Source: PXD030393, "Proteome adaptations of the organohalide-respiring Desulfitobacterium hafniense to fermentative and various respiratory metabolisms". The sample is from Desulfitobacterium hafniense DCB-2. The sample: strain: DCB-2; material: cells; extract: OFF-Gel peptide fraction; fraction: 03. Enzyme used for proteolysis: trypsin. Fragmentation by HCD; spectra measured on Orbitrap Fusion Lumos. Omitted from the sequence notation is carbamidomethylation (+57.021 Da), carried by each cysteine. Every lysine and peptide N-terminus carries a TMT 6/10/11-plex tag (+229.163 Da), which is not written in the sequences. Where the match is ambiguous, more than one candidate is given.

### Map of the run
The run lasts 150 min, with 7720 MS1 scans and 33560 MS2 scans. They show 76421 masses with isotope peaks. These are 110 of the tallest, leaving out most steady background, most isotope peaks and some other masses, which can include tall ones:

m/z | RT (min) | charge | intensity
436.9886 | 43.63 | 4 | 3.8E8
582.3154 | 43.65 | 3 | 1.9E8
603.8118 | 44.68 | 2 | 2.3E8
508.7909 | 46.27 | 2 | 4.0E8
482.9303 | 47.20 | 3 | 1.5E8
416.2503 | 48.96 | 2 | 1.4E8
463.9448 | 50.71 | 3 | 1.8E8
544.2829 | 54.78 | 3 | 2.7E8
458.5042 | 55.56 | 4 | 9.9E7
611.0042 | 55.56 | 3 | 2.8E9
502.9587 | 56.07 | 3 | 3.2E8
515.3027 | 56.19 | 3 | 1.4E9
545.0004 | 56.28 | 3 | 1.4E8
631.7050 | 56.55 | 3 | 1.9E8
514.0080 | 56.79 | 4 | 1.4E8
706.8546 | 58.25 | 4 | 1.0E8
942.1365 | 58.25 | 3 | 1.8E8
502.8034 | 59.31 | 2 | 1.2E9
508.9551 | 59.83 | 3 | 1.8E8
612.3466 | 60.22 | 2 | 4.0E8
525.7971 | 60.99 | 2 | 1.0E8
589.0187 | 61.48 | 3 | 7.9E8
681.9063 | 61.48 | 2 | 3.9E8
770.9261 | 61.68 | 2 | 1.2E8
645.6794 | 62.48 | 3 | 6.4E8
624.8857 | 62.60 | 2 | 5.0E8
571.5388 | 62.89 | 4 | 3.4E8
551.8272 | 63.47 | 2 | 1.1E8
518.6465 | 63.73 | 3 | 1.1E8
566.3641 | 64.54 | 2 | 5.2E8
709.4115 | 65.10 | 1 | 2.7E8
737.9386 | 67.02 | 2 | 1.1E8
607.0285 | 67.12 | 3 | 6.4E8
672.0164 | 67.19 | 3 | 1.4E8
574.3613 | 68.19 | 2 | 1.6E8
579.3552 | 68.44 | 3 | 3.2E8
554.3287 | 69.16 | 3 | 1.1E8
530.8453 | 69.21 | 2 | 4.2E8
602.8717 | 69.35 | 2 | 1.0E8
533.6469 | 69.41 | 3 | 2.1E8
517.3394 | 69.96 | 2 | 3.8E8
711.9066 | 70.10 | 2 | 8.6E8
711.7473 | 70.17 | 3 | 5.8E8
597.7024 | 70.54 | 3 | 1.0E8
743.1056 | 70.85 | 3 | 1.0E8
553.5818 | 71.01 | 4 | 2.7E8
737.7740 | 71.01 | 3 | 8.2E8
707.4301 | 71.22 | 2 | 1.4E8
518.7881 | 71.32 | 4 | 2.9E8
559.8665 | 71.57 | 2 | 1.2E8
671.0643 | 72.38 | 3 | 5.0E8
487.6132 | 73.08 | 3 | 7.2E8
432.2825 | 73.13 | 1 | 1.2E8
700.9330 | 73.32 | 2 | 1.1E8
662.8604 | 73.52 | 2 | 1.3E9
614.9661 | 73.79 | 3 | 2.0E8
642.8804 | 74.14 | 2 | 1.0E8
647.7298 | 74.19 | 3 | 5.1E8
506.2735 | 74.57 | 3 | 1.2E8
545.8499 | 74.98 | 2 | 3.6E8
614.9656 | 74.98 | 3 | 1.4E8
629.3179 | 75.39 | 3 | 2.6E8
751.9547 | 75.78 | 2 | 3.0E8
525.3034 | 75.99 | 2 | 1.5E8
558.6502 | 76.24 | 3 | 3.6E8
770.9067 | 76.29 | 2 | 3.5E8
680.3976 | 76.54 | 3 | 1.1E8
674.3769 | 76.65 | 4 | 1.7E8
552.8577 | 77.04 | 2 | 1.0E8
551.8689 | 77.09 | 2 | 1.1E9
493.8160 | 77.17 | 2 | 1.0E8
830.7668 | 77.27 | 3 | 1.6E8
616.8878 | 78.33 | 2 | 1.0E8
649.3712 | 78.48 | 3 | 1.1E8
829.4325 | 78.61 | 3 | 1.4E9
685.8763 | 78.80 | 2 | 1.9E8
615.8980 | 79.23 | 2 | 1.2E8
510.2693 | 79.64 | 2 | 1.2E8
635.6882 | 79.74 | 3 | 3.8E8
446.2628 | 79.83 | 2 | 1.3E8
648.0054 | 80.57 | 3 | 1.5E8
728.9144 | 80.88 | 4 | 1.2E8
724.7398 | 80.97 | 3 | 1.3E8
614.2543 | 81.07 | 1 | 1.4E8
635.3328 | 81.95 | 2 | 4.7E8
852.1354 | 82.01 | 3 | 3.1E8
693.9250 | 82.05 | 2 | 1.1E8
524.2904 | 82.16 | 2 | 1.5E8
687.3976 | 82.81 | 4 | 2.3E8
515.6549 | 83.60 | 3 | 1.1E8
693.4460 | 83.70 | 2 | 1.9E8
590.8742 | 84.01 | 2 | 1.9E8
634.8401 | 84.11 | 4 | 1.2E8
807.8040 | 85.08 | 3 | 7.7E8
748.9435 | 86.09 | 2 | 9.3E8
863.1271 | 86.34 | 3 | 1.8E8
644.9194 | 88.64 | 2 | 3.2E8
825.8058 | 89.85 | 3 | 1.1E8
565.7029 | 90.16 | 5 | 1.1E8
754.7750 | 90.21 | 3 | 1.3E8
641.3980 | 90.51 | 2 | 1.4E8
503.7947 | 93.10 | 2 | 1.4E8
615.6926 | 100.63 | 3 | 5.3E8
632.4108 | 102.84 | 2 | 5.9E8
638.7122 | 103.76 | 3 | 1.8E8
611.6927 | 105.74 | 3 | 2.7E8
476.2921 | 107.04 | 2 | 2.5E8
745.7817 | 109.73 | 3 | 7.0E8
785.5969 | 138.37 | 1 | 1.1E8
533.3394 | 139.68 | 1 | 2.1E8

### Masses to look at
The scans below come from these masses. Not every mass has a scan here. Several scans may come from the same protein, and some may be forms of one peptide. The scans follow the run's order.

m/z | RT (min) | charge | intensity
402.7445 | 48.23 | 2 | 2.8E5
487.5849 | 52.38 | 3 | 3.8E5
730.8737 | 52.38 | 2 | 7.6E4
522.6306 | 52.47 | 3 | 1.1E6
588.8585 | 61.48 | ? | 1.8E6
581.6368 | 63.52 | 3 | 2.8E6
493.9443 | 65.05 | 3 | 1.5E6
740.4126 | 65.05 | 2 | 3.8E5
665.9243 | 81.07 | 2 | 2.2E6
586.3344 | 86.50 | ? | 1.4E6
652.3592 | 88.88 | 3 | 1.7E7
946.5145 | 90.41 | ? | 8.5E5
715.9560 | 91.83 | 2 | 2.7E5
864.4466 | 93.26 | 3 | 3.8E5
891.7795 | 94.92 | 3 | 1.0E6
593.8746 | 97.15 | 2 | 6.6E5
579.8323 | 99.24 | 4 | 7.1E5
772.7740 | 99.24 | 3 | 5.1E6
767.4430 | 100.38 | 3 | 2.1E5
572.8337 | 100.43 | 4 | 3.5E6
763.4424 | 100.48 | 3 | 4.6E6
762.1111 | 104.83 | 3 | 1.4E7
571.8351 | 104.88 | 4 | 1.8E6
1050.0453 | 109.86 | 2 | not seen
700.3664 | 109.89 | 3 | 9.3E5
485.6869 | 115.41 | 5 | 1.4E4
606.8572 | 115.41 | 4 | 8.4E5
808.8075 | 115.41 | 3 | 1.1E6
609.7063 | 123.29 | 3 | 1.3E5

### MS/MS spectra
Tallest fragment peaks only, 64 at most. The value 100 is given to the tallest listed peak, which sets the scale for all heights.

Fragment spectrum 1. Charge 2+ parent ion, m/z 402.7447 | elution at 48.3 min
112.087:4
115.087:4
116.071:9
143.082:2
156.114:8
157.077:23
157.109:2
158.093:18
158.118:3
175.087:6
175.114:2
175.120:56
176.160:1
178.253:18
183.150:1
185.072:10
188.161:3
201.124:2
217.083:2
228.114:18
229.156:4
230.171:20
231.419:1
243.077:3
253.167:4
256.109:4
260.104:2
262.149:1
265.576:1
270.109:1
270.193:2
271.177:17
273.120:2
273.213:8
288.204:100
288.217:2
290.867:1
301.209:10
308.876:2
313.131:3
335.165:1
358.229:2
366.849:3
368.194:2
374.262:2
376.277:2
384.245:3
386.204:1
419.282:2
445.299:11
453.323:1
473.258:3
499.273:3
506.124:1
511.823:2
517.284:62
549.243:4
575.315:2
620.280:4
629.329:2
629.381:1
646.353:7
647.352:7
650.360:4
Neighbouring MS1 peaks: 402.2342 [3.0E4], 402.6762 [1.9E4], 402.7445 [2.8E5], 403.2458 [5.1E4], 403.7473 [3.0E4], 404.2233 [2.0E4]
Best match: no confident match

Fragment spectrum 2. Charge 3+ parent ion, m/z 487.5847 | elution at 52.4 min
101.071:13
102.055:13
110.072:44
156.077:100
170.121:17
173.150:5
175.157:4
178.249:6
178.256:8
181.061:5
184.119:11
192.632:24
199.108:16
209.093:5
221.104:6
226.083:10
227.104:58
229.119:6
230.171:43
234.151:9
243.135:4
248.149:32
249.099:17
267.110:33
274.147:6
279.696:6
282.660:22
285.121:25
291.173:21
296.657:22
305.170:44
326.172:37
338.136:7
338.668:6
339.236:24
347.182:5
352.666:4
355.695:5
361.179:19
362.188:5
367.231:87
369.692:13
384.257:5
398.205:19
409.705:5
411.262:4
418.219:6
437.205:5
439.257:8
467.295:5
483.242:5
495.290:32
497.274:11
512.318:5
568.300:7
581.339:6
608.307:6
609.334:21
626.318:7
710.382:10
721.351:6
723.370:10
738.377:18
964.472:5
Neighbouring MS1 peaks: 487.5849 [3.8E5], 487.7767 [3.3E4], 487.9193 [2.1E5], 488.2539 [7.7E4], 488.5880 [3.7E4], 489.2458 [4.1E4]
Best match: HQNEPEVLEH
P(correct): 99%
Assignments: y_1 at 156.077; y_2 at 285.121; y_3 at 398.205; y_4 at 497.274; y_5 at 626.318; y_6 at 723.370; y_6^2 at 362.188; b_1 at 367.231; b_1^2 at 184.119; b_2 at 495.290; b_2^2 at 248.149; b_3 at 609.334; b_3^2 at 305.170; b_4 at 738.377; b_4^2 at 369.692; b_5^2 at 418.219; b_6 at 964.472; y_2-H2O at 267.110; y_5-H2O at 608.307; b_3-NH3^2 at 296.657; b_4-NH3 at 721.351; b_4-NH3^2 at 361.179; b_5-NH3^2 at 409.705; a_1 at 339.236; a_2 at 467.295; a_3 at 581.339; a_4 at 710.382; internal EP-CO at 199.108; internal EP-H2O at 209.093; internal EP at 227.104; internal EV at 229.119; internal LE at 243.135; internal PEV at 326.172; internal PEVL at 439.257; internal PEVLE at 568.300; Q immonium at 101.071; E immonium at 102.055; H immonium at 110.072; intact tag at 230.171

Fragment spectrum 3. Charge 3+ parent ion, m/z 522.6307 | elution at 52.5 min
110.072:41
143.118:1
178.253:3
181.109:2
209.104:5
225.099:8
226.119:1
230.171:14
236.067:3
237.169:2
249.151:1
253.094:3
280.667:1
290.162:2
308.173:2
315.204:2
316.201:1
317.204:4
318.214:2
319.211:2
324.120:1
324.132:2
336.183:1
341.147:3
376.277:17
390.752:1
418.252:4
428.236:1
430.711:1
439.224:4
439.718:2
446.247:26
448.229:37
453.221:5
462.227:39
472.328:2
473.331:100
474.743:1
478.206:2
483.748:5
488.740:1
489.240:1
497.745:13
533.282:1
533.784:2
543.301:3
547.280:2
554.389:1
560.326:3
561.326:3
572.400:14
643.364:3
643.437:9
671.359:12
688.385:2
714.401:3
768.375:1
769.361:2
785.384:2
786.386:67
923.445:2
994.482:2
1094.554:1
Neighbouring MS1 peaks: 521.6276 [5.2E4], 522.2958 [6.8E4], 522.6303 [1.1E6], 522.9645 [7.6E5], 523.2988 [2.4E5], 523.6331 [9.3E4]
Best match: SEPQDHAVPK
P(correct): 99%
Assignments: y_1 at 376.277; y_2 at 473.331; y_2^2 at 237.169; y_3 at 572.400; y_4 at 643.437; y_5^2 at 390.752; b_1 at 317.204; b_2 at 446.247; b_3 at 543.301; b_4 at 671.359; b_5 at 786.386; b_6 at 923.445; b_6^2 at 462.227; b_7 at 994.482; b_7^2 at 497.745; b_8^2 at 547.280; y_3-H2O at 554.389; b_2-H2O at 428.236; b_5-H2O at 768.375; b_5-NH3 at 769.361; b_6-H2O^2 at 453.221; b_7-H2O^2 at 488.740; a_2 at 418.252; a_4 at 643.364; internal HA-CO at 181.109; internal HA at 209.104; internal DH-CO at 225.099; internal PQ at 226.119; internal DH at 253.094; internal HAV at 308.173; internal DHA at 324.132; internal PQD at 341.147; internal PQDH at 478.206; H immonium at 110.072; intact tag at 230.171; b_7-H2O^2 iso1 at 489.240

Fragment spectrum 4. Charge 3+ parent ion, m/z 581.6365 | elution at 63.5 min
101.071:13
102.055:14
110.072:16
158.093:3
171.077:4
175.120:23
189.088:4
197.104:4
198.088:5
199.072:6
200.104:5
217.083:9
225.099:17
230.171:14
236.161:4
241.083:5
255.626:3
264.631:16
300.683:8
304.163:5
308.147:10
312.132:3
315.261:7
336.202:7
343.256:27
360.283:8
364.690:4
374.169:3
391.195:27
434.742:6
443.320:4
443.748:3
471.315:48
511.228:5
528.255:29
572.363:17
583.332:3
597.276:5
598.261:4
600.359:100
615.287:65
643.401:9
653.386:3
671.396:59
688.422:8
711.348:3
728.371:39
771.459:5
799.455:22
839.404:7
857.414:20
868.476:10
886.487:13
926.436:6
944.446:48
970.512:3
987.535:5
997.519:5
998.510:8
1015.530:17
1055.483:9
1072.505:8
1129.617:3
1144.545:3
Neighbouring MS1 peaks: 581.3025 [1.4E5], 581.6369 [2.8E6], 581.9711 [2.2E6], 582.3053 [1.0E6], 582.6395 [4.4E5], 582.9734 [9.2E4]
Best match: IQEAQSELSHSER
P(correct): 99%
Assignments: y_1 at 175.120; y_2 at 304.163; y_3 at 391.195; y_4 at 528.255; y_4^2 at 264.631; y_5 at 615.287; y_5^2 at 308.147; y_6 at 728.371; y_6^2 at 364.690; y_7 at 857.414; y_8 at 944.446; y_9 at 1072.505; b_1 at 343.256; b_2 at 471.315; b_3 at 600.359; b_4 at 671.396; b_5 at 799.455; b_6 at 886.487; b_7 at 1015.530; y_1-NH3 at 158.093; y_3-NH3 at 374.169; y_4-NH3 at 511.228; y_4-H2O^2 at 255.626; y_5-H2O at 597.276; y_5-NH3 at 598.261; y_6-NH3 at 711.348; y_7-H2O at 839.404; y_8-H2O at 926.436; y_9-NH3 at 1055.483; b_3-NH3 at 583.332; b_4-H2O at 653.386; b_6-H2O at 868.476; b_7-H2O at 997.519; b_7-NH3 at 998.510; a_1 at 315.261; a_2 at 443.320; a_3 at 572.363; a_4 at 643.401; a_5 at 771.459; a_7 at 987.535; internal SE-CO at 189.088; internal SH-CO at 197.104; internal SE-H2O at 199.072; internal AQ at 200.104; internal SE at 217.083; internal SH at 225.099; internal SHS at 312.132; Q immonium at 101.071; E immonium at 102.055; H immonium at 110.072; intact tag at 230.171

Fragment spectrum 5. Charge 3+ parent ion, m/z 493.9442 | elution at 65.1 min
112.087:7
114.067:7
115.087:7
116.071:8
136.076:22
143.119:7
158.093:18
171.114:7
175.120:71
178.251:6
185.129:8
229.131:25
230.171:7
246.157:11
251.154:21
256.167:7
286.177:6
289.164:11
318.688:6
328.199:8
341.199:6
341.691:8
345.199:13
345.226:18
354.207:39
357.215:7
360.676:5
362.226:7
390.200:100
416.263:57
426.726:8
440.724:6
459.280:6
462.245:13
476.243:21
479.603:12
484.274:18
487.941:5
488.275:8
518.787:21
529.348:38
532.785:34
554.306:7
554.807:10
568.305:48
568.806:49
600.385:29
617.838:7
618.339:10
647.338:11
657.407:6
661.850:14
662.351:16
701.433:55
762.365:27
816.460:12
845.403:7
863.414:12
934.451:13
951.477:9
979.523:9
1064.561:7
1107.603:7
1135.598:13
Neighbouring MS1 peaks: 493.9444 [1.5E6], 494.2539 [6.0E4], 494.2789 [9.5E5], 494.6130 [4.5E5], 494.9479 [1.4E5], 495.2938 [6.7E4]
Best match: DRYDTALAVAR
P(correct): 99%
Assignments: y_1 at 175.120; y_2 at 246.157; y_3 at 345.226; y_4 at 416.263; y_5 at 529.348; y_6 at 600.385; y_7 at 701.433; y_8 at 816.460; y_9 at 979.523; b_1 at 345.199; b_2^2 at 251.154; b_4^2 at 390.200; b_5^2 at 440.724; b_6 at 951.477; b_6^2 at 476.243; b_7 at 1064.561; b_7^2 at 532.785; b_8 at 1135.598; b_8^2 at 568.305; b_9^2 at 617.838; y_1-NH3 at 158.093; y_2-NH3 at 229.131; y_3-NH3 at 328.199; b_2-NH3 at 484.274; b_3-NH3 at 647.338; b_4-NH3 at 762.365; b_5-NH3 at 863.414; b_6-NH3 at 934.451; a_8 at 1107.603; p-H2O^3 at 487.941; internal AV-CO at 143.119; internal AV at 171.114; internal AL at 185.129; internal ALA at 256.167; internal TAL at 286.177; internal TALA at 357.215; R-NH3 immonium at 112.087; Y immonium at 136.076; intact tag at 230.171; p-H2O^3 iso1 at 488.275; b_8^2 iso1 at 568.806; b_9^2 iso1 at 618.339

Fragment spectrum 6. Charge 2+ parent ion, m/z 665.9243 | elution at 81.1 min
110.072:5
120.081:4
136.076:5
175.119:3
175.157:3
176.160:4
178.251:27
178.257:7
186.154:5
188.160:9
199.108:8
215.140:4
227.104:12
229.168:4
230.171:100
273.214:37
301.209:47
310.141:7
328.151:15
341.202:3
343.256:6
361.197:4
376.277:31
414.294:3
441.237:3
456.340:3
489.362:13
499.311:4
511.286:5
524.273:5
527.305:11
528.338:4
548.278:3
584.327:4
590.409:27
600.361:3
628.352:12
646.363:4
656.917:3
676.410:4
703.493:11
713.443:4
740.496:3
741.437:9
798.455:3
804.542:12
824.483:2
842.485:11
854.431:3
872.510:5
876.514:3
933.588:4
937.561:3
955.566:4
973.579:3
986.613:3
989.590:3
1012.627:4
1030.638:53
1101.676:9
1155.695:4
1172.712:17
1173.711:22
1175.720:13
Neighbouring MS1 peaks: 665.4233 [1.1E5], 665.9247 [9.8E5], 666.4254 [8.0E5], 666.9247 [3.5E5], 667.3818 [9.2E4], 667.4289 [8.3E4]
Best match: APETITLK
P(correct): 99%
Assignments: y_1 at 376.277; y_2 at 489.362; y_3 at 590.409; y_4 at 703.493; y_5 at 804.542; y_6 at 933.588; y_7 at 1030.638; b_1 at 301.209; b_3 at 527.305; b_4 at 628.352; b_5 at 741.437; b_6 at 842.485; b_7 at 955.566; y_7-H2O at 1012.627; b_7-H2O at 937.561; a_1 at 273.214; a_3 at 499.311; a_4 at 600.361; a_5 at 713.443; p-H2O^2 at 656.917; internal PE-CO at 199.108; internal TI at 215.140; internal PE at 227.104; internal PET-H2O at 310.141; internal PET at 328.151; internal PETI at 441.237; intact tag at 230.171

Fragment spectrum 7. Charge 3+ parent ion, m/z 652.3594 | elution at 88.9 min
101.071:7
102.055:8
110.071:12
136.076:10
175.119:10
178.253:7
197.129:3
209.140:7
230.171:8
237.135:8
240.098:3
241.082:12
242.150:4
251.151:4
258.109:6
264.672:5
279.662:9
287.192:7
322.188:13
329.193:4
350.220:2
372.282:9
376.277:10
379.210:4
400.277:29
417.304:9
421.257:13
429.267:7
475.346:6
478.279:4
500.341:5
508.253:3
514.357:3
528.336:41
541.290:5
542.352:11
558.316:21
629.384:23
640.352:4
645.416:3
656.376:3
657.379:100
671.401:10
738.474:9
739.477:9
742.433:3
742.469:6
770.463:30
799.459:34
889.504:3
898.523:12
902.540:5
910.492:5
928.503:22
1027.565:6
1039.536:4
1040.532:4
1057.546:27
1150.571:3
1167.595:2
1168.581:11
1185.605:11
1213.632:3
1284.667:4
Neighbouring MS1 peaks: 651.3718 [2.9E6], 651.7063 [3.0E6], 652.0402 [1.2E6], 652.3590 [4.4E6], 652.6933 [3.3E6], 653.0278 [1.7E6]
Best match: GIQELQEEGAIHVFR
P(correct): 99%
Assignments: y_1 at 175.119; y_2 at 322.188; y_3 at 421.257; y_4 at 558.316; y_4^2 at 279.662; y_5 at 671.401; y_6 at 742.433; y_7 at 799.459; y_8 at 928.503; y_9 at 1057.546; y_10 at 1185.605; b_1 at 287.192; b_2 at 400.277; b_3 at 528.336; b_4 at 657.379; b_5 at 770.463; b_6 at 898.523; b_7 at 1027.565; b_9 at 1213.632; b_10 at 1284.667; y_4-NH3 at 541.290; y_8-H2O at 910.492; y_9-H2O at 1039.536; y_10-H2O at 1167.595; y_10-NH3 at 1168.581; b_4-NH3 at 640.352; a_2 at 372.282; a_3 at 500.341; a_4 at 629.384; a_5 at 742.469; internal HV-CO at 209.140; internal HV at 237.135; internal QE-H2O at 240.098; internal IQ at 242.150; internal IH at 251.151; internal QE at 258.109; internal IHV at 350.220; internal GAIH at 379.210; Q immonium at 101.071; E immonium at 102.055; H immonium at 110.071; intact tag at 230.171; y_9-H2O iso1 at 1040.532

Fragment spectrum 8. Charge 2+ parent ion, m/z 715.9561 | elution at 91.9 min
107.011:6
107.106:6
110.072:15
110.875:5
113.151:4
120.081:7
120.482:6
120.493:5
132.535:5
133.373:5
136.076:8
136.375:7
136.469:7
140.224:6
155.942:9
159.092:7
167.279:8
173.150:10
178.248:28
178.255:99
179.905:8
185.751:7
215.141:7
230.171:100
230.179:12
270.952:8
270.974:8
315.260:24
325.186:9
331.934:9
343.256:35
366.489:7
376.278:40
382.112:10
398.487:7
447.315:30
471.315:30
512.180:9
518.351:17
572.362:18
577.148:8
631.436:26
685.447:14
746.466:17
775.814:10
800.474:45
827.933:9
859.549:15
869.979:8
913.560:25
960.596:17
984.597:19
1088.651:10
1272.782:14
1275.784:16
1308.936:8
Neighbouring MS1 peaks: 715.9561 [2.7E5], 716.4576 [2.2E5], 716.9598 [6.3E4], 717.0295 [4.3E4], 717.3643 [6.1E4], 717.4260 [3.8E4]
Best match: LQTIDLAAK
P(correct): 99%
Assignments: y_1 at 376.278; y_2 at 447.315; y_3 at 518.351; y_4 at 631.436; y_5 at 746.466; y_6 at 859.549; y_7 at 960.596; y_8 at 1088.651; b_1 at 343.256; b_2 at 471.315; b_3 at 572.362; b_4 at 685.447; b_5 at 800.474; b_6 at 913.560; b_7 at 984.597; a_1 at 315.260; internal TI at 215.141; intact tag at 230.171

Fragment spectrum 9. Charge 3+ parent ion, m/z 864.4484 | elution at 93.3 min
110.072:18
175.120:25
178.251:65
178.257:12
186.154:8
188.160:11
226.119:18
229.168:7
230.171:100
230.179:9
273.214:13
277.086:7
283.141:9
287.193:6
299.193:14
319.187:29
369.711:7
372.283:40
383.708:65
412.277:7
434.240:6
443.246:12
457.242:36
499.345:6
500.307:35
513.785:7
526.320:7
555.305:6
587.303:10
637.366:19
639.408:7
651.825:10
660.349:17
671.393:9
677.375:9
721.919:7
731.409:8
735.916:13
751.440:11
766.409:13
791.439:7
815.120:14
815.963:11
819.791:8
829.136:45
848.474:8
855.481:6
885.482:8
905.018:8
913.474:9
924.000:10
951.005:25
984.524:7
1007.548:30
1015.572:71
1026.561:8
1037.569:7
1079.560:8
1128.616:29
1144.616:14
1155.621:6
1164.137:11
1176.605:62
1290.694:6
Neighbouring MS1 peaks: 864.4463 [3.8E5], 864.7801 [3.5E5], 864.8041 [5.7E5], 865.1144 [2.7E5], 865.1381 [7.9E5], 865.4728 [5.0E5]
Best match: AAGAHEFIM(ox)ELPQGYATVVGER
P(correct): 99%
Assignments: y_1 at 175.120; y_7 at 731.409; y_10 at 1079.560; y_11 at 1176.605; b_4 at 500.307; b_5 at 637.366; b_5^2 at 319.187; b_6 at 766.409; b_6^2 at 383.708; b_7 at 913.474; b_7^2 at 457.242; b_8 at 1026.561; b_8^2 at 513.785; b_9^2 at 587.303; b_10^2 at 651.825; a_1 at 273.214; a_7 at 885.482; internal PQG at 283.141; H immonium at 110.072; intact tag at 230.171

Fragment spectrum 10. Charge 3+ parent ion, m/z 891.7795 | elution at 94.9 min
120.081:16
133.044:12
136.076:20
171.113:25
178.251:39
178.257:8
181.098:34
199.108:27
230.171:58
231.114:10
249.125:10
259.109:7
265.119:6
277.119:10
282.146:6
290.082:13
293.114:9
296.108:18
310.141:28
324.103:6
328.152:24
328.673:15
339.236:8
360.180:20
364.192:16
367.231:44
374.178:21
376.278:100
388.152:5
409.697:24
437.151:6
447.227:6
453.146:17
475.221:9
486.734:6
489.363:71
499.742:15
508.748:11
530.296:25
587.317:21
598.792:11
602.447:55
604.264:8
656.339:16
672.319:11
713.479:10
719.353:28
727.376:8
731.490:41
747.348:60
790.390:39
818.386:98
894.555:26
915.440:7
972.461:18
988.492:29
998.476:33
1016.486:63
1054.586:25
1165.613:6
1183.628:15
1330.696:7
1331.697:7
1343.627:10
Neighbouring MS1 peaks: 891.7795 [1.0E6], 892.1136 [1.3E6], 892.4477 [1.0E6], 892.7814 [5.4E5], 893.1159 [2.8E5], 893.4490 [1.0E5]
Best match: HYGCAPTPTEFECYELLK
P(correct): 99%
Assignments: y_1 at 376.278; y_2 at 489.363; y_3 at 602.447; y_4 at 731.490; y_5 at 894.555; y_6 at 1054.586; y_7 at 1183.628; y_8 at 1330.696; b_1 at 367.231; b_2 at 530.296; b_3 at 587.317; b_4 at 747.348; b_4^2 at 374.178; b_5 at 818.386; b_5^2 at 409.697; b_6 at 915.440; b_7 at 1016.486; b_7^2 at 508.748; b_10 at 1343.627; b_10^2 at 672.319; y_4-H2O at 713.479; y_7-H2O at 1165.613; b_7-H2O at 998.476; b_7-H2O^2 at 499.742; b_9-H2O^2 at 598.792; a_1 at 339.236; a_4 at 719.353; a_5 at 790.390; a_7 at 988.492; internal PT-CO at 171.113; internal PT-H2O at 181.098; internal PT at 199.108; internal EF-CO at 249.125; internal EF-H2O at 259.109; internal YE-CO at 265.119; internal EF at 277.119; internal EC at 290.082; internal YE at 293.114; internal CY-CO at 296.108; internal PTE-H2O at 310.141; internal CY at 324.103; internal PTE at 328.152; internal FEC at 437.151; internal ECY at 453.146; internal PTEF at 475.221; internal PTEFE at 604.264; F immonium at 120.081; C(cam) immonium at 133.044; Y immonium at 136.076; intact tag at 230.171; y_8 iso1 at 1331.697

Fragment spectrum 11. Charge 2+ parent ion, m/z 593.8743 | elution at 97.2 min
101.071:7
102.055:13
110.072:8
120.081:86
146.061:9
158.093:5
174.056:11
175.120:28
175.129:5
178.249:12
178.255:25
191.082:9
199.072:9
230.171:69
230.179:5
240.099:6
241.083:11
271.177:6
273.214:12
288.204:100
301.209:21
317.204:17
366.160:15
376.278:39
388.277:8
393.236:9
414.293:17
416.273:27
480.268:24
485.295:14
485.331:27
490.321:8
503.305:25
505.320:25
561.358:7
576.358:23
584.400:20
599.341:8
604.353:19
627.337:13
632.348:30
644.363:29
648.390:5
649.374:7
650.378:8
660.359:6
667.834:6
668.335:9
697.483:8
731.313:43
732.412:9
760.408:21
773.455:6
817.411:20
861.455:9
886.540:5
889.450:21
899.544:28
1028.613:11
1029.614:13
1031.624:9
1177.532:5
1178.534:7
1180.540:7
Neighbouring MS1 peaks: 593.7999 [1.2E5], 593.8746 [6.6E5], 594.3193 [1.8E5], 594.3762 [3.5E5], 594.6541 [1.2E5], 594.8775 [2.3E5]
Best match: AIAVLSDLR
P(correct): 99%
Assignments: y_1 at 175.120; y_2 at 288.204; y_7 at 773.455; y_8 at 886.540; b_1 at 301.209; b_2 at 414.293; b_3 at 485.331; b_4 at 584.400; b_5 at 697.483; b_7 at 899.544; y_1-NH3 at 158.093; y_2-NH3 at 271.177; a_1 at 273.214; intact tag at 230.171

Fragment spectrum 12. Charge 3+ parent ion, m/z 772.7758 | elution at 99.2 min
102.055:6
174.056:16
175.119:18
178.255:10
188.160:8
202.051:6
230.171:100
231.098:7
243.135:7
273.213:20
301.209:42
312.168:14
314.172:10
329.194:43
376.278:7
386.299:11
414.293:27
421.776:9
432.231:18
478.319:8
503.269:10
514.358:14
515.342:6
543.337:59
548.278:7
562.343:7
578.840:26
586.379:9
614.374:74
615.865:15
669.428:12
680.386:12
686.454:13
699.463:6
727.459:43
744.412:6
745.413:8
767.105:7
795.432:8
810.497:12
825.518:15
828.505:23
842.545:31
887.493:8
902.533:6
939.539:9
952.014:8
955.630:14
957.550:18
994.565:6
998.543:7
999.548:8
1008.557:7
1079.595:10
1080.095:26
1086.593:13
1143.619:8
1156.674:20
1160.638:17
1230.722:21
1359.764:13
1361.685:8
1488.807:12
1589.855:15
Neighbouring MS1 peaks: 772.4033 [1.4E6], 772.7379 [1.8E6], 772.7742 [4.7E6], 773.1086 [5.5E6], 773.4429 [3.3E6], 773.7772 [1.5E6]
Best match: AIEALTEEGW(diox)LGVKPGR
P(correct): 90%
Assignments: y_1 at 175.119; y_3 at 329.194; y_4 at 686.454; y_6 at 842.545; y_6^2 at 421.776; y_7 at 955.630; y_7^2 at 478.319; y_9 at 1230.722; y_9^2 at 615.865; y_10 at 1359.764; y_10^2 at 680.386; y_11 at 1488.807; y_12 at 1589.855; y_12^2 at 795.432; y_14^2 at 887.493; y_15^2 at 952.014; y_16^2 at 1008.557; b_1 at 301.209; b_2 at 414.293; b_3 at 543.337; b_4 at 614.374; b_5 at 727.459; b_6 at 828.505; b_7 at 957.550; b_8 at 1086.593; b_9 at 1143.619; b_10 at 1361.685; b_14^2 at 994.565; y_3-NH3 at 312.168; y_4-NH3 at 669.428; y_6-NH3 at 825.518; y_8-NH3 at 1156.674; y_8-NH3^2 at 578.840; y_16-H2O^2 at 999.548; b_6-H2O at 810.497; b_7-H2O at 939.539; a_1 at 273.213; a_2 at 386.299; a_3 at 515.342; a_4 at 586.379; a_5 at 699.463; p-NH3^3 at 767.105; internal TE at 231.098; internal IE at 243.135; internal IEA at 314.172; internal GVK at 514.358; E immonium at 102.055; intact tag at 230.171

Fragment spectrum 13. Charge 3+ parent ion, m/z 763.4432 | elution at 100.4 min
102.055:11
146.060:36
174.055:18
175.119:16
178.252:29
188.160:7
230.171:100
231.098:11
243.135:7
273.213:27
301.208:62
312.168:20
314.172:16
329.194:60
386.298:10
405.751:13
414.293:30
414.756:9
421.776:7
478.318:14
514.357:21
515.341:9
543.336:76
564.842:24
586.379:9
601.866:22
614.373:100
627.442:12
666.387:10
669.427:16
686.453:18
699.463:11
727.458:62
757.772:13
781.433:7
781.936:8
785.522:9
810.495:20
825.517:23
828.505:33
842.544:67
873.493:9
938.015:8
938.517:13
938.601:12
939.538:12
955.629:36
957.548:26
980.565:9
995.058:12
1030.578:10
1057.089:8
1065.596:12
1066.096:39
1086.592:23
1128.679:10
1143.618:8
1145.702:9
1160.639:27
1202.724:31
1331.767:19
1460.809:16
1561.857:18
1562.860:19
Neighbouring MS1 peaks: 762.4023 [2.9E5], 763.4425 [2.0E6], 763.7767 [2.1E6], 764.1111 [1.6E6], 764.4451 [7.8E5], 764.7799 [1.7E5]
Against scan 12, this peptide measures about 28.00 Da lighter. The peaks in common include that scan's b_9, y_1, y_3, y_4, y_6, y_6^2, y_7 and y_7^2. Moved by the same mass, divided by the ion's charge: scan 12's b_14^2 to 980.565, y_9 to 1202.724, y_9^2 to 601.866, y_10 to 1331.767, y_10^2 to 666.387.
Best match: AIEALTEEGW(kyn)LGVKPGR
P(correct): 90%
Assignments: y_1 at 175.119; y_3 at 329.194; y_4 at 686.453; y_5 at 785.522; y_6 at 842.544; y_6^2 at 421.776; y_7 at 955.629; y_7^2 at 478.318; y_8 at 1145.702; y_9 at 1202.724; y_9^2 at 601.866; y_10 at 1331.767; y_10^2 at 666.387; y_11 at 1460.809; y_12 at 1561.857; y_12^2 at 781.433; y_14^2 at 873.493; y_15^2 at 938.015; b_1 at 301.208; b_2 at 414.293; b_3 at 543.336; b_4 at 614.373; b_5 at 727.458; b_6 at 828.505; b_7 at 957.548; b_8 at 1086.592; b_9 at 1143.618; b_14^2 at 980.565; y_3-NH3 at 312.168; y_4-NH3 at 669.427; y_6-NH3 at 825.517; y_7-NH3 at 938.601; y_8-NH3 at 1128.679; y_8-NH3^2 at 564.842; b_6-H2O at 810.495; b_7-H2O at 939.538; a_1 at 273.213; a_2 at 386.298; a_3 at 515.341; a_4 at 586.379; a_5 at 699.463; p-NH3^3 at 757.772; internal TE at 231.098; internal IE at 243.135; internal IEA at 314.172; internal GVK at 514.357; internal LGVK at 627.442; E immonium at 102.055; intact tag at 230.171; y_12^2 iso1 at 781.936; y_15^2 iso1 at 938.517; y_12 iso1 at 1562.860

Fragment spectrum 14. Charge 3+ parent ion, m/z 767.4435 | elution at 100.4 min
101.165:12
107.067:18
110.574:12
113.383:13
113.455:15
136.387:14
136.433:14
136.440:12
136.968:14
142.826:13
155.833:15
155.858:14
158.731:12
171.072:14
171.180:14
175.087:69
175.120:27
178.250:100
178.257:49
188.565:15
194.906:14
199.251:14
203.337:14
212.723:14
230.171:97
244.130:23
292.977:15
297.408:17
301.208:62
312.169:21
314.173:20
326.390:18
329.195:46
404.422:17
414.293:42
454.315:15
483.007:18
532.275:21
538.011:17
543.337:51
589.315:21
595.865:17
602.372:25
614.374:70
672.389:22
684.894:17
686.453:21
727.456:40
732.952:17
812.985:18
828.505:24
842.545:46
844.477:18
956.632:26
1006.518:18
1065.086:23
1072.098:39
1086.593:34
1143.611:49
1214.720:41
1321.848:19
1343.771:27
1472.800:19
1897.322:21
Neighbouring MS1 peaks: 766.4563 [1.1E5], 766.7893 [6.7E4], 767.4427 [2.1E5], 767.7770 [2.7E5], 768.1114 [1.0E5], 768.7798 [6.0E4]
Compared with scan 13, the neutral mass is about 12.00 Da heavier. Recurring here: scan 13's b_5, b_6, b_8, b_9, y_1, y_3, y_4 and y_6. Shifted by that mass, divided by the ion's charge: scan 13's y_9 to 1214.720, y_10 to 1343.771, y_10^2 to 672.389, y_11 to 1472.800.
Best match: AIEALTEEGW(ox)LGVKPGR
P(correct): 75%
Assignments: y_1 at 175.120; y_3 at 329.195; y_4 at 686.453; y_6 at 842.545; y_9 at 1214.720; y_10 at 1343.771; y_10^2 at 672.389; y_11 at 1472.800; b_1 at 301.208; b_2 at 414.293; b_3 at 543.337; b_4 at 614.374; b_5 at 727.456; b_6 at 828.505; b_8 at 1086.593; b_9 at 1143.611; y_3-NH3 at 312.169; internal IEA at 314.173; intact tag at 230.171

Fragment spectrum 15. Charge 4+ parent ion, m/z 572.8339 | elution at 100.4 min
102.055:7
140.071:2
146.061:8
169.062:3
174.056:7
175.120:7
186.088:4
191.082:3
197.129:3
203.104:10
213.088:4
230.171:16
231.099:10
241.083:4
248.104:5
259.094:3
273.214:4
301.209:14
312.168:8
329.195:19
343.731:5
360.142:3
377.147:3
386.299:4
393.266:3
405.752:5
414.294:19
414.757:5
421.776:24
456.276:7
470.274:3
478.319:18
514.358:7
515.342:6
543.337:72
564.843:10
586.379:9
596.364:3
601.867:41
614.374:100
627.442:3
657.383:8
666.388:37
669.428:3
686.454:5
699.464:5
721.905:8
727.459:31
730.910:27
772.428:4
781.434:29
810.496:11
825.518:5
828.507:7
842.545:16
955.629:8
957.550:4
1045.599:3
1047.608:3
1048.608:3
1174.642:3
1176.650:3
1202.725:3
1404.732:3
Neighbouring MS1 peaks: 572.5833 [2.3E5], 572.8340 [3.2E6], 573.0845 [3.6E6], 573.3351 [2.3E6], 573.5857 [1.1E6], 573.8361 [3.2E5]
Same neutral mass as scan 13, in a different charge state and at about the same time. The peaks in common include that scan's y_6, y_6^2, y_7, y_7^2, y_9, y_9^2, y_10^2 and y_12^2.
Best match: AIEALTEEGW(kyn)LGVKPGR
P(correct): 90%
Assignments: y_1 at 175.120; y_3 at 329.195; y_4 at 686.454; y_4^2 at 343.731; y_5^2 at 393.266; y_6 at 842.545; y_6^2 at 421.776; y_7 at 955.629; y_7^2 at 478.319; y_9 at 1202.725; y_9^2 at 601.867; y_10^2 at 666.388; y_11^2 at 730.910; y_12^2 at 781.434; b_1 at 301.209; b_2 at 414.294; b_3 at 543.337; b_4 at 614.374; b_5 at 727.459; b_6 at 828.507; b_7 at 957.550; y_3-NH3 at 312.168; y_4-NH3 at 669.428; y_6-NH3 at 825.518; y_8-NH3^2 at 564.843; y_10-H2O^2 at 657.383; y_11-H2O^2 at 721.905; y_12-H2O^2 at 772.428; b_4-H2O at 596.364; b_6-H2O at 810.496; b_16-H2O^2 at 1048.608; a_1 at 273.214; a_2 at 386.299; a_3 at 515.342; a_4 at 586.379; a_5 at 699.464; internal TE-CO at 203.104; internal TE-H2O at 213.088; internal TE at 231.099; internal EE-H2O at 241.083; internal GW(kyn) at 248.104; internal EE at 259.094; internal TEE at 360.142; internal EGW(kyn) at 377.147; internal GVK at 514.358; internal LGVK at 627.442; E immonium at 102.055; intact tag at 230.171

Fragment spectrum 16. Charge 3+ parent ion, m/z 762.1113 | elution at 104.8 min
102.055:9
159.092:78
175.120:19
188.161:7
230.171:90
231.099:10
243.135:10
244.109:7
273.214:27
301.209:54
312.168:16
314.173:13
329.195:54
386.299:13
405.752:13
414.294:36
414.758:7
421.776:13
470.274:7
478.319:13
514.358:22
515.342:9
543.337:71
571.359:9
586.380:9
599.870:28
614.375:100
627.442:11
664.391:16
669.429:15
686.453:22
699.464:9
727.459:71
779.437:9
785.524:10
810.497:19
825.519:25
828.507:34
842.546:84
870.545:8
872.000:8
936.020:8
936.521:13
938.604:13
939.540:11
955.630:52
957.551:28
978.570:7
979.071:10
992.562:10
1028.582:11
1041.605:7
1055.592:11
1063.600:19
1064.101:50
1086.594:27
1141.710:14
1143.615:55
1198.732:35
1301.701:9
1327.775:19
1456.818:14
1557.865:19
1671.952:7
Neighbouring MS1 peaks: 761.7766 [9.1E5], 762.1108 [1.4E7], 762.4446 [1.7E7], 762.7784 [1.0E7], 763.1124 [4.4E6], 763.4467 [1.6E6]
Against scan 15, this peptide measures about 3.99 Da lighter. Recurring here: that scan's b_7, y_1, y_3, y_4, y_6, y_6^2, y_7 and y_7^2. Moved by the same mass, divided by the ion's charge: that scan's y_9 to 1198.732, y_9^2 to 599.870, y_10^2 to 664.391, y_12^2 to 779.437.
Best match: AIEALTEEGWLGVKPGR
P(correct): 99%
Assignments: y_1 at 175.120; y_3 at 329.195; y_4 at 686.453; y_5 at 785.524; y_6 at 842.546; y_6^2 at 421.776; y_7 at 955.630; y_7^2 at 478.319; y_8 at 1141.710; y_8^2 at 571.359; y_9 at 1198.732; y_9^2 at 599.870; y_10 at 1327.775; y_10^2 at 664.391; y_11 at 1456.818; y_12 at 1557.865; y_12^2 at 779.437; y_15^2 at 936.020; y_16^2 at 992.562; b_1 at 301.209; b_2 at 414.294; b_3 at 543.337; b_4 at 614.375; b_5 at 727.459; b_6 at 828.507; b_7 at 957.551; b_8 at 1086.594; b_9 at 1143.615; b_14^2 at 978.570; y_3-NH3 at 312.168; y_4-NH3 at 669.429; y_6-NH3 at 825.519; y_7-NH3 at 938.604; b_6-H2O at 810.497; b_7-H2O at 939.540; a_1 at 273.214; a_2 at 386.299; a_3 at 515.342; a_4 at 586.380; a_5 at 699.464; internal TE at 231.099; internal IE at 243.135; internal GW at 244.109; internal IEA at 314.173; internal GVK at 514.358; internal LGVK at 627.442; E immonium at 102.055; W immonium at 159.092; intact tag at 230.171; y_15^2 iso1 at 936.521; b_14^2 iso1 at 979.071

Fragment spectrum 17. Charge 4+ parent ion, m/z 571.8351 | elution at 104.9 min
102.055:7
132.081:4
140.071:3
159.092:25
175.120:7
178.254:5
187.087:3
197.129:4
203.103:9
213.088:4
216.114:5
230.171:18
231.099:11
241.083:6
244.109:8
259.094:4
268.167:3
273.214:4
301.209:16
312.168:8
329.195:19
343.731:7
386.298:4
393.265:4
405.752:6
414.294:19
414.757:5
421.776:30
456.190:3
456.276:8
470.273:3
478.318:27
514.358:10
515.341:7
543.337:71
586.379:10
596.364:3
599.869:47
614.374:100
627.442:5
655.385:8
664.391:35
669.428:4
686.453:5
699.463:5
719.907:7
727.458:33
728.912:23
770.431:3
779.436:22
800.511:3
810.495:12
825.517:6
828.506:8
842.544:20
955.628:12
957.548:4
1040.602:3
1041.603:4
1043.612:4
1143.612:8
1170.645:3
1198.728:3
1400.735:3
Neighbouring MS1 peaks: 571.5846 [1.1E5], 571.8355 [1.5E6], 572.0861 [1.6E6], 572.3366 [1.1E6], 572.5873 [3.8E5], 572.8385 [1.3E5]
Same neutral mass as scan 16, at another charge and at about the same time. The peaks in common include scan 16's y_6, y_6^2, y_7, y_7^2, y_9, y_9^2, y_10^2 and y_12^2.
Best match: AIEALTEEGWLGVKPGR
P(correct): 99%
Assignments: y_1 at 175.120; y_3 at 329.195; y_4 at 686.453; y_4^2 at 343.731; y_5^2 at 393.265; y_6 at 842.544; y_6^2 at 421.776; y_7 at 955.628; y_7^2 at 478.318; y_9 at 1198.728; y_9^2 at 599.869; y_10^2 at 664.391; y_11^2 at 728.912; y_12^2 at 779.436; b_1 at 301.209; b_2 at 414.294; b_3 at 543.337; b_4 at 614.374; b_5 at 727.458; b_6 at 828.506; b_7 at 957.548; b_9 at 1143.612; y_3-NH3 at 312.168; y_4-NH3 at 669.428; y_6-NH3 at 825.517; y_10-H2O^2 at 655.385; y_11-H2O^2 at 719.907; y_12-H2O^2 at 770.431; b_4-H2O at 596.364; b_6-H2O at 810.495; a_1 at 273.214; a_2 at 386.298; a_3 at 515.341; a_4 at 586.379; a_5 at 699.463; a_6 at 800.511; internal TE-CO at 203.103; internal TE-H2O at 213.088; internal GW-CO at 216.114; internal TE at 231.099; internal EE-H2O at 241.083; internal GW at 244.109; internal EE at 259.094; internal GVK at 514.358; internal LGVK at 627.442; E immonium at 102.055; W immonium at 159.092; intact tag at 230.171

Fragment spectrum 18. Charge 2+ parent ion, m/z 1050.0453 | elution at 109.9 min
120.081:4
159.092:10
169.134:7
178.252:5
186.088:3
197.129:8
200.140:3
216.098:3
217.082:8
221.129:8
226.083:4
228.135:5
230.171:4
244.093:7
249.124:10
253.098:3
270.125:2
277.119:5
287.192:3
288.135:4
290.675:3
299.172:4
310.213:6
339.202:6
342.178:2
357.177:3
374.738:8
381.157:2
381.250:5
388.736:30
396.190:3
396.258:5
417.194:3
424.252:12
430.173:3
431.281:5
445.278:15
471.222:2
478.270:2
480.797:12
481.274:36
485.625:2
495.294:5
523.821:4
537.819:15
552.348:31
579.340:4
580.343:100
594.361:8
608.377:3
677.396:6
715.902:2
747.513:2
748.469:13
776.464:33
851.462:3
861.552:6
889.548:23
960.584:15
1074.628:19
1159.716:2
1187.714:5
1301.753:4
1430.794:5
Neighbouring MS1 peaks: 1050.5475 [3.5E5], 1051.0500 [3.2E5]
Best match: GHGVPVIANLNEWTFES
P(correct): 99%
Assignments: b_1 at 287.192; b_2 at 424.252; b_3 at 481.274; b_4 at 580.343; b_5 at 677.396; b_6 at 776.464; b_7 at 889.548; b_8 at 960.584; b_8^2 at 480.797; b_9 at 1074.628; b_9^2 at 537.819; b_10 at 1187.714; b_10^2 at 594.361; b_11 at 1301.753; b_12 at 1430.794; b_12^2 at 715.902; y_2-H2O at 217.082; a_2 at 396.258; a_4 at 552.348; a_6 at 748.469; a_7 at 861.552; a_10 at 1159.716; internal VP-CO at 169.134; internal AN at 186.088; internal VP at 197.129; internal NL-CO at 200.140; internal NE-CO at 216.098; internal TF-CO at 221.129; internal NE-H2O at 226.083; internal NL at 228.135; internal NE at 244.093; internal TF at 249.124; internal WT-H2O at 270.125; internal FE at 277.119; internal WT at 288.135; internal IAN at 299.172; internal PVI at 310.213; internal NLN at 342.178; internal LNE at 357.177; internal PVIA at 381.250; internal NEW at 430.173; internal NLNE at 471.222; internal PVIAN at 495.294; internal PVIANL at 608.377; F immonium at 120.081; W immonium at 159.092; intact tag at 230.171

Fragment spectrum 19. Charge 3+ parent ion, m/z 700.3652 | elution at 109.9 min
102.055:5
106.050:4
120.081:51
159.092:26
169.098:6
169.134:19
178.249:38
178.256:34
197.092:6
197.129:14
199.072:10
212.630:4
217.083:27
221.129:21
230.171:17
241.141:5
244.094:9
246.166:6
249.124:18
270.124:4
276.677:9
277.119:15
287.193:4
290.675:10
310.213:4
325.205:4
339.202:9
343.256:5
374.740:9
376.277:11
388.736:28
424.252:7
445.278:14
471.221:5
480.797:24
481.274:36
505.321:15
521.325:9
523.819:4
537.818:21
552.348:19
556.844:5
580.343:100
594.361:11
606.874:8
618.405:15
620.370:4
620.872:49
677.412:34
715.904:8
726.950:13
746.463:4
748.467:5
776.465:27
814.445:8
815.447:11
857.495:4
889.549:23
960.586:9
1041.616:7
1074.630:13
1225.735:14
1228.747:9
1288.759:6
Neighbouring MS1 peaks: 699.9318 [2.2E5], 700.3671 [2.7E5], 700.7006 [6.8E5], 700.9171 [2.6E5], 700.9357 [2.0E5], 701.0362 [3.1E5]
The same neutral mass as scan 18, in a different charge state and at about the same time. Shared peaks include that scan's b_6, b_7, b_8, b_8^2, b_9, b_9^2, b_10^2 and b_12^2.
Best match: GHGVPVIANLNEWTFES
P(correct): 99%
Assignments: y_1 at 106.050; b_1 at 287.193; b_2 at 424.252; b_2^2 at 212.630; b_3 at 481.274; b_3^2 at 241.141; b_4 at 580.343; b_4^2 at 290.675; b_5^2 at 339.202; b_6 at 776.465; b_6^2 at 388.736; b_7 at 889.549; b_7^2 at 445.278; b_8 at 960.586; b_8^2 at 480.797; b_9 at 1074.630; b_9^2 at 537.818; b_10^2 at 594.361; b_12^2 at 715.904; y_2-H2O at 217.083; a_4 at 552.348; a_6 at 748.467; internal VP-CO at 169.134; internal VP at 197.129; internal TF-CO at 221.129; internal NE at 244.094; internal TF at 249.124; internal FE at 277.119; internal PVI at 310.213; internal NLNE at 471.221; E immonium at 102.055; F immonium at 120.081; W immonium at 159.092; intact tag at 230.171

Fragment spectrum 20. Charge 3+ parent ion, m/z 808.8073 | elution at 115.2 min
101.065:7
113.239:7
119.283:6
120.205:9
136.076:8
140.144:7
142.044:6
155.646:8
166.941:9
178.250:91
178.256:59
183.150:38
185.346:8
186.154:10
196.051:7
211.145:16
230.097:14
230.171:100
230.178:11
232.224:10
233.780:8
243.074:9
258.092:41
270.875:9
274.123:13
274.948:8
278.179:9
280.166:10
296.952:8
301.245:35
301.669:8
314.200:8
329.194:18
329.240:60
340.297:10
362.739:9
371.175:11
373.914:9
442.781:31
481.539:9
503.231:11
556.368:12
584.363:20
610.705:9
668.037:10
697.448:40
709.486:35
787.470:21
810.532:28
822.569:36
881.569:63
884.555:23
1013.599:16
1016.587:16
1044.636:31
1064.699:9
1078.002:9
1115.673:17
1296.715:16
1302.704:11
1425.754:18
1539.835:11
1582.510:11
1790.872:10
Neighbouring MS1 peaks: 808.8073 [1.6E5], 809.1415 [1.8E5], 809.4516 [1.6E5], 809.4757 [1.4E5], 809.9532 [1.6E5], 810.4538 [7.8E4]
Best match: VPIIGLLEM(ox)AEEPTKPGR
P(correct): 90%
Assignments: y_3 at 329.194; y_6 at 884.555; y_6^2 at 442.781; y_7 at 1013.599; b_1 at 329.240; b_5 at 709.486; b_6 at 822.569; b_8 at 1064.699; y_10-CH4SO at 1296.715; y_11-CH4SO at 1425.754; a_1 at 301.245; p-CH4SO^3 at 787.470; internal PTK at 556.368; intact tag at 230.171

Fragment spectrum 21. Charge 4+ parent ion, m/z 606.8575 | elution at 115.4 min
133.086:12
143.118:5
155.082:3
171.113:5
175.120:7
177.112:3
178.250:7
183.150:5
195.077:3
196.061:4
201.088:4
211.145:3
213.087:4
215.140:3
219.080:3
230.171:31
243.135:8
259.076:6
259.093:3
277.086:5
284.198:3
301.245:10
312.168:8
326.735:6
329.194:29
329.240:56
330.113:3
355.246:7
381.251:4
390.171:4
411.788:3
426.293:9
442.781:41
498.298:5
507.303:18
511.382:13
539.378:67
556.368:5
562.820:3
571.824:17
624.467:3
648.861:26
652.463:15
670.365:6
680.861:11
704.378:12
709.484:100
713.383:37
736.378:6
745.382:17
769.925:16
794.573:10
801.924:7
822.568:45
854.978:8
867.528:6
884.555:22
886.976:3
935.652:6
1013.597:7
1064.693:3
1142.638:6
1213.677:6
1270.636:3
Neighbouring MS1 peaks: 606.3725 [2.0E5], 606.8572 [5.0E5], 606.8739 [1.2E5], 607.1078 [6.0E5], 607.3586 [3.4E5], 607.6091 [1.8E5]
The same neutral mass as scan 20, at another charge and at about the same time. Shared peaks include that scan's b_1, b_5, b_6, b_8, y_3, y_6, y_6^2 and y_7.
Best match: VPIIGLLEM(ox)AEEPTKPGR
P(correct): 99%
Assignments: y_1 at 175.120; y_3 at 329.194; y_6 at 884.555; y_6^2 at 442.781; y_7 at 1013.597; y_7^2 at 507.303; y_8 at 1142.638; y_8^2 at 571.824; y_9 at 1213.677; y_10^2 at 680.861; y_11^2 at 745.382; y_12^2 at 801.924; y_14^2 at 886.976; b_1 at 329.240; b_2 at 426.293; b_3 at 539.378; b_4 at 652.463; b_5 at 709.484; b_6 at 822.568; b_7 at 935.652; b_8 at 1064.693; y_3-NH3 at 312.168; y_6-NH3 at 867.528; y_7-H2O^2 at 498.298; y_8-H2O^2 at 562.820; y_10-CH4SO^2 at 648.861; y_11-CH4SO^2 at 713.383; y_11-H2O^2 at 736.378; y_12-CH4SO^2 at 769.925; y_14-CH4SO^2 at 854.978; a_1 at 301.245; a_3 at 511.382; a_4 at 624.467; a_6 at 794.573; internal IG-CO at 143.118; internal PG at 155.082; internal IG at 171.113; internal PI-CO at 183.150; internal AE at 201.088; internal PI at 211.145; internal LE-CO at 215.140; internal M(ox)A at 219.080; internal LE at 243.135; internal EM(ox)-H2O at 259.076; internal EE at 259.093; internal EM(ox) at 277.086; internal IIG at 284.198; internal PIIG at 381.251; internal LEM(ox) at 390.171; internal PTK at 556.368; intact tag at 230.171

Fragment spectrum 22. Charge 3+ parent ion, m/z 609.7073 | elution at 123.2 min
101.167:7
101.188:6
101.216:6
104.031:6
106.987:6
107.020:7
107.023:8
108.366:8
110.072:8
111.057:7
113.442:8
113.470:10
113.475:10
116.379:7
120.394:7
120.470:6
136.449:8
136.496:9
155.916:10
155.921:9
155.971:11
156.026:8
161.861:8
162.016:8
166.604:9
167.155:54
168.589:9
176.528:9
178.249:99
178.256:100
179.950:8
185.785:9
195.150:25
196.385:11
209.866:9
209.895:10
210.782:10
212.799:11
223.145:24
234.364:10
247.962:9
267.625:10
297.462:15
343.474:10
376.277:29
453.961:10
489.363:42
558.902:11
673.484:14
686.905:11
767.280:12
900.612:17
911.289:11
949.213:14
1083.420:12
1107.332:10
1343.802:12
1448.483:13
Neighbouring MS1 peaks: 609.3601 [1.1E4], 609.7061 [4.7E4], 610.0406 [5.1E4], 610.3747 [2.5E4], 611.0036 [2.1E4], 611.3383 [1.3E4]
Best match: no confident match

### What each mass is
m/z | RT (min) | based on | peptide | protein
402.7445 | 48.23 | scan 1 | unassigned | -
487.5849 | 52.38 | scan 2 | HQNEPEVLEH | Metal dependent phosphohydrolase (B8G0A1)
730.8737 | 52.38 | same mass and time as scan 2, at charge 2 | HQNEPEVLEH | Metal dependent phosphohydrolase (B8G0A1)
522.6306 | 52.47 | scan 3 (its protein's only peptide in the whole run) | SEPQDHAVPK | Lipopolysaccharide assembly protein A domain-containing protein (B8FVN7) (rests on one peptide)
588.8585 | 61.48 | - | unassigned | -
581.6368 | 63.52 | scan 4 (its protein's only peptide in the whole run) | IQEAQSELSHSER | ABC transporter, CydDC cysteine exporter (CydDC-E) family, permease/ATP-binding protein CydC (B8G251) (rests on one peptide)
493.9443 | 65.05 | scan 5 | DRYDTALAVAR | Ig domain protein (B8FWI4)
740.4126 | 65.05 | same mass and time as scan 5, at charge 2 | DRYDTALAVAR | Ig domain protein (B8FWI4)
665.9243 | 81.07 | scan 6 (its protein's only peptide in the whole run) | APETITLK | FlgN family protein (B8FTW1) (rests on one peptide)
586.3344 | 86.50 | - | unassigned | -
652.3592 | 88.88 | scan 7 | GIQELQEEGAIHVFR | prfC
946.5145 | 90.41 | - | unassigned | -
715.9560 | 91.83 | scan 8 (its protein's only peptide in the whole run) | LQTIDLAAK | Radical SAM domain protein (B8FR51) (rests on one peptide)
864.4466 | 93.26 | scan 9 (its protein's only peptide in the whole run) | AAGAHEFIM(ox)ELPQGYATVVGER | ABC transporter related (B8G1N4) (rests on one peptide)
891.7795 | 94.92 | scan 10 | HYGCAPTPTEFECYELLK | Metal dependent phosphohydrolase (B8G0A1)
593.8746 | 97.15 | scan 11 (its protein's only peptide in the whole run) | AIAVLSDLR | Sporulation integral membrane protein YtvI (B8FYM4) (rests on one peptide)
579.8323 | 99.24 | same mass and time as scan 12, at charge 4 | AIEALTEEGW(diox)LGVKPGR | Uncharacterized protein (B8FYU0)
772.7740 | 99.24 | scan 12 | AIEALTEEGW(diox)LGVKPGR | Uncharacterized protein (B8FYU0)
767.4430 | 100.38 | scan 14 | AIEALTEEGW(ox)LGVKPGR (uncertain) | Uncharacterized protein (B8FYU0), if the peptide is right
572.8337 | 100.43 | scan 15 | AIEALTEEGW(kyn)LGVKPGR | Uncharacterized protein (B8FYU0)
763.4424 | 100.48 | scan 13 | AIEALTEEGW(kyn)LGVKPGR | Uncharacterized protein (B8FYU0)
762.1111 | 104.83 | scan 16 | AIEALTEEGWLGVKPGR | Uncharacterized protein (B8FYU0)
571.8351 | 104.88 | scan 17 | AIEALTEEGWLGVKPGR | Uncharacterized protein (B8FYU0)
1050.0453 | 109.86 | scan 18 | GHGVPVIANLNEWTFES | Extracellular solute-binding protein family 5 (B8G1B3)
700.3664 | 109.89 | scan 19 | GHGVPVIANLNEWTFES | Extracellular solute-binding protein family 5 (B8G1B3)
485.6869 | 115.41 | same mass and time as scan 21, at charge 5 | VPIIGLLEM(ox)AEEPTKPGR | Altronate dehydratase (B8FVM1)
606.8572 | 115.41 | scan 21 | VPIIGLLEM(ox)AEEPTKPGR | Altronate dehydratase (B8FVM1)
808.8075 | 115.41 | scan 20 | VPIIGLLEM(ox)AEEPTKPGR | Altronate dehydratase (B8FVM1)
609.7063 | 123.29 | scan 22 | unassigned | -

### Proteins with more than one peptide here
- Scans 2 and 10: 2 peptides of Metal dependent phosphohydrolase (Dhaf_3139, B8G0A1). These scans cover residues 208-225 and 343-352 of its 389 residues.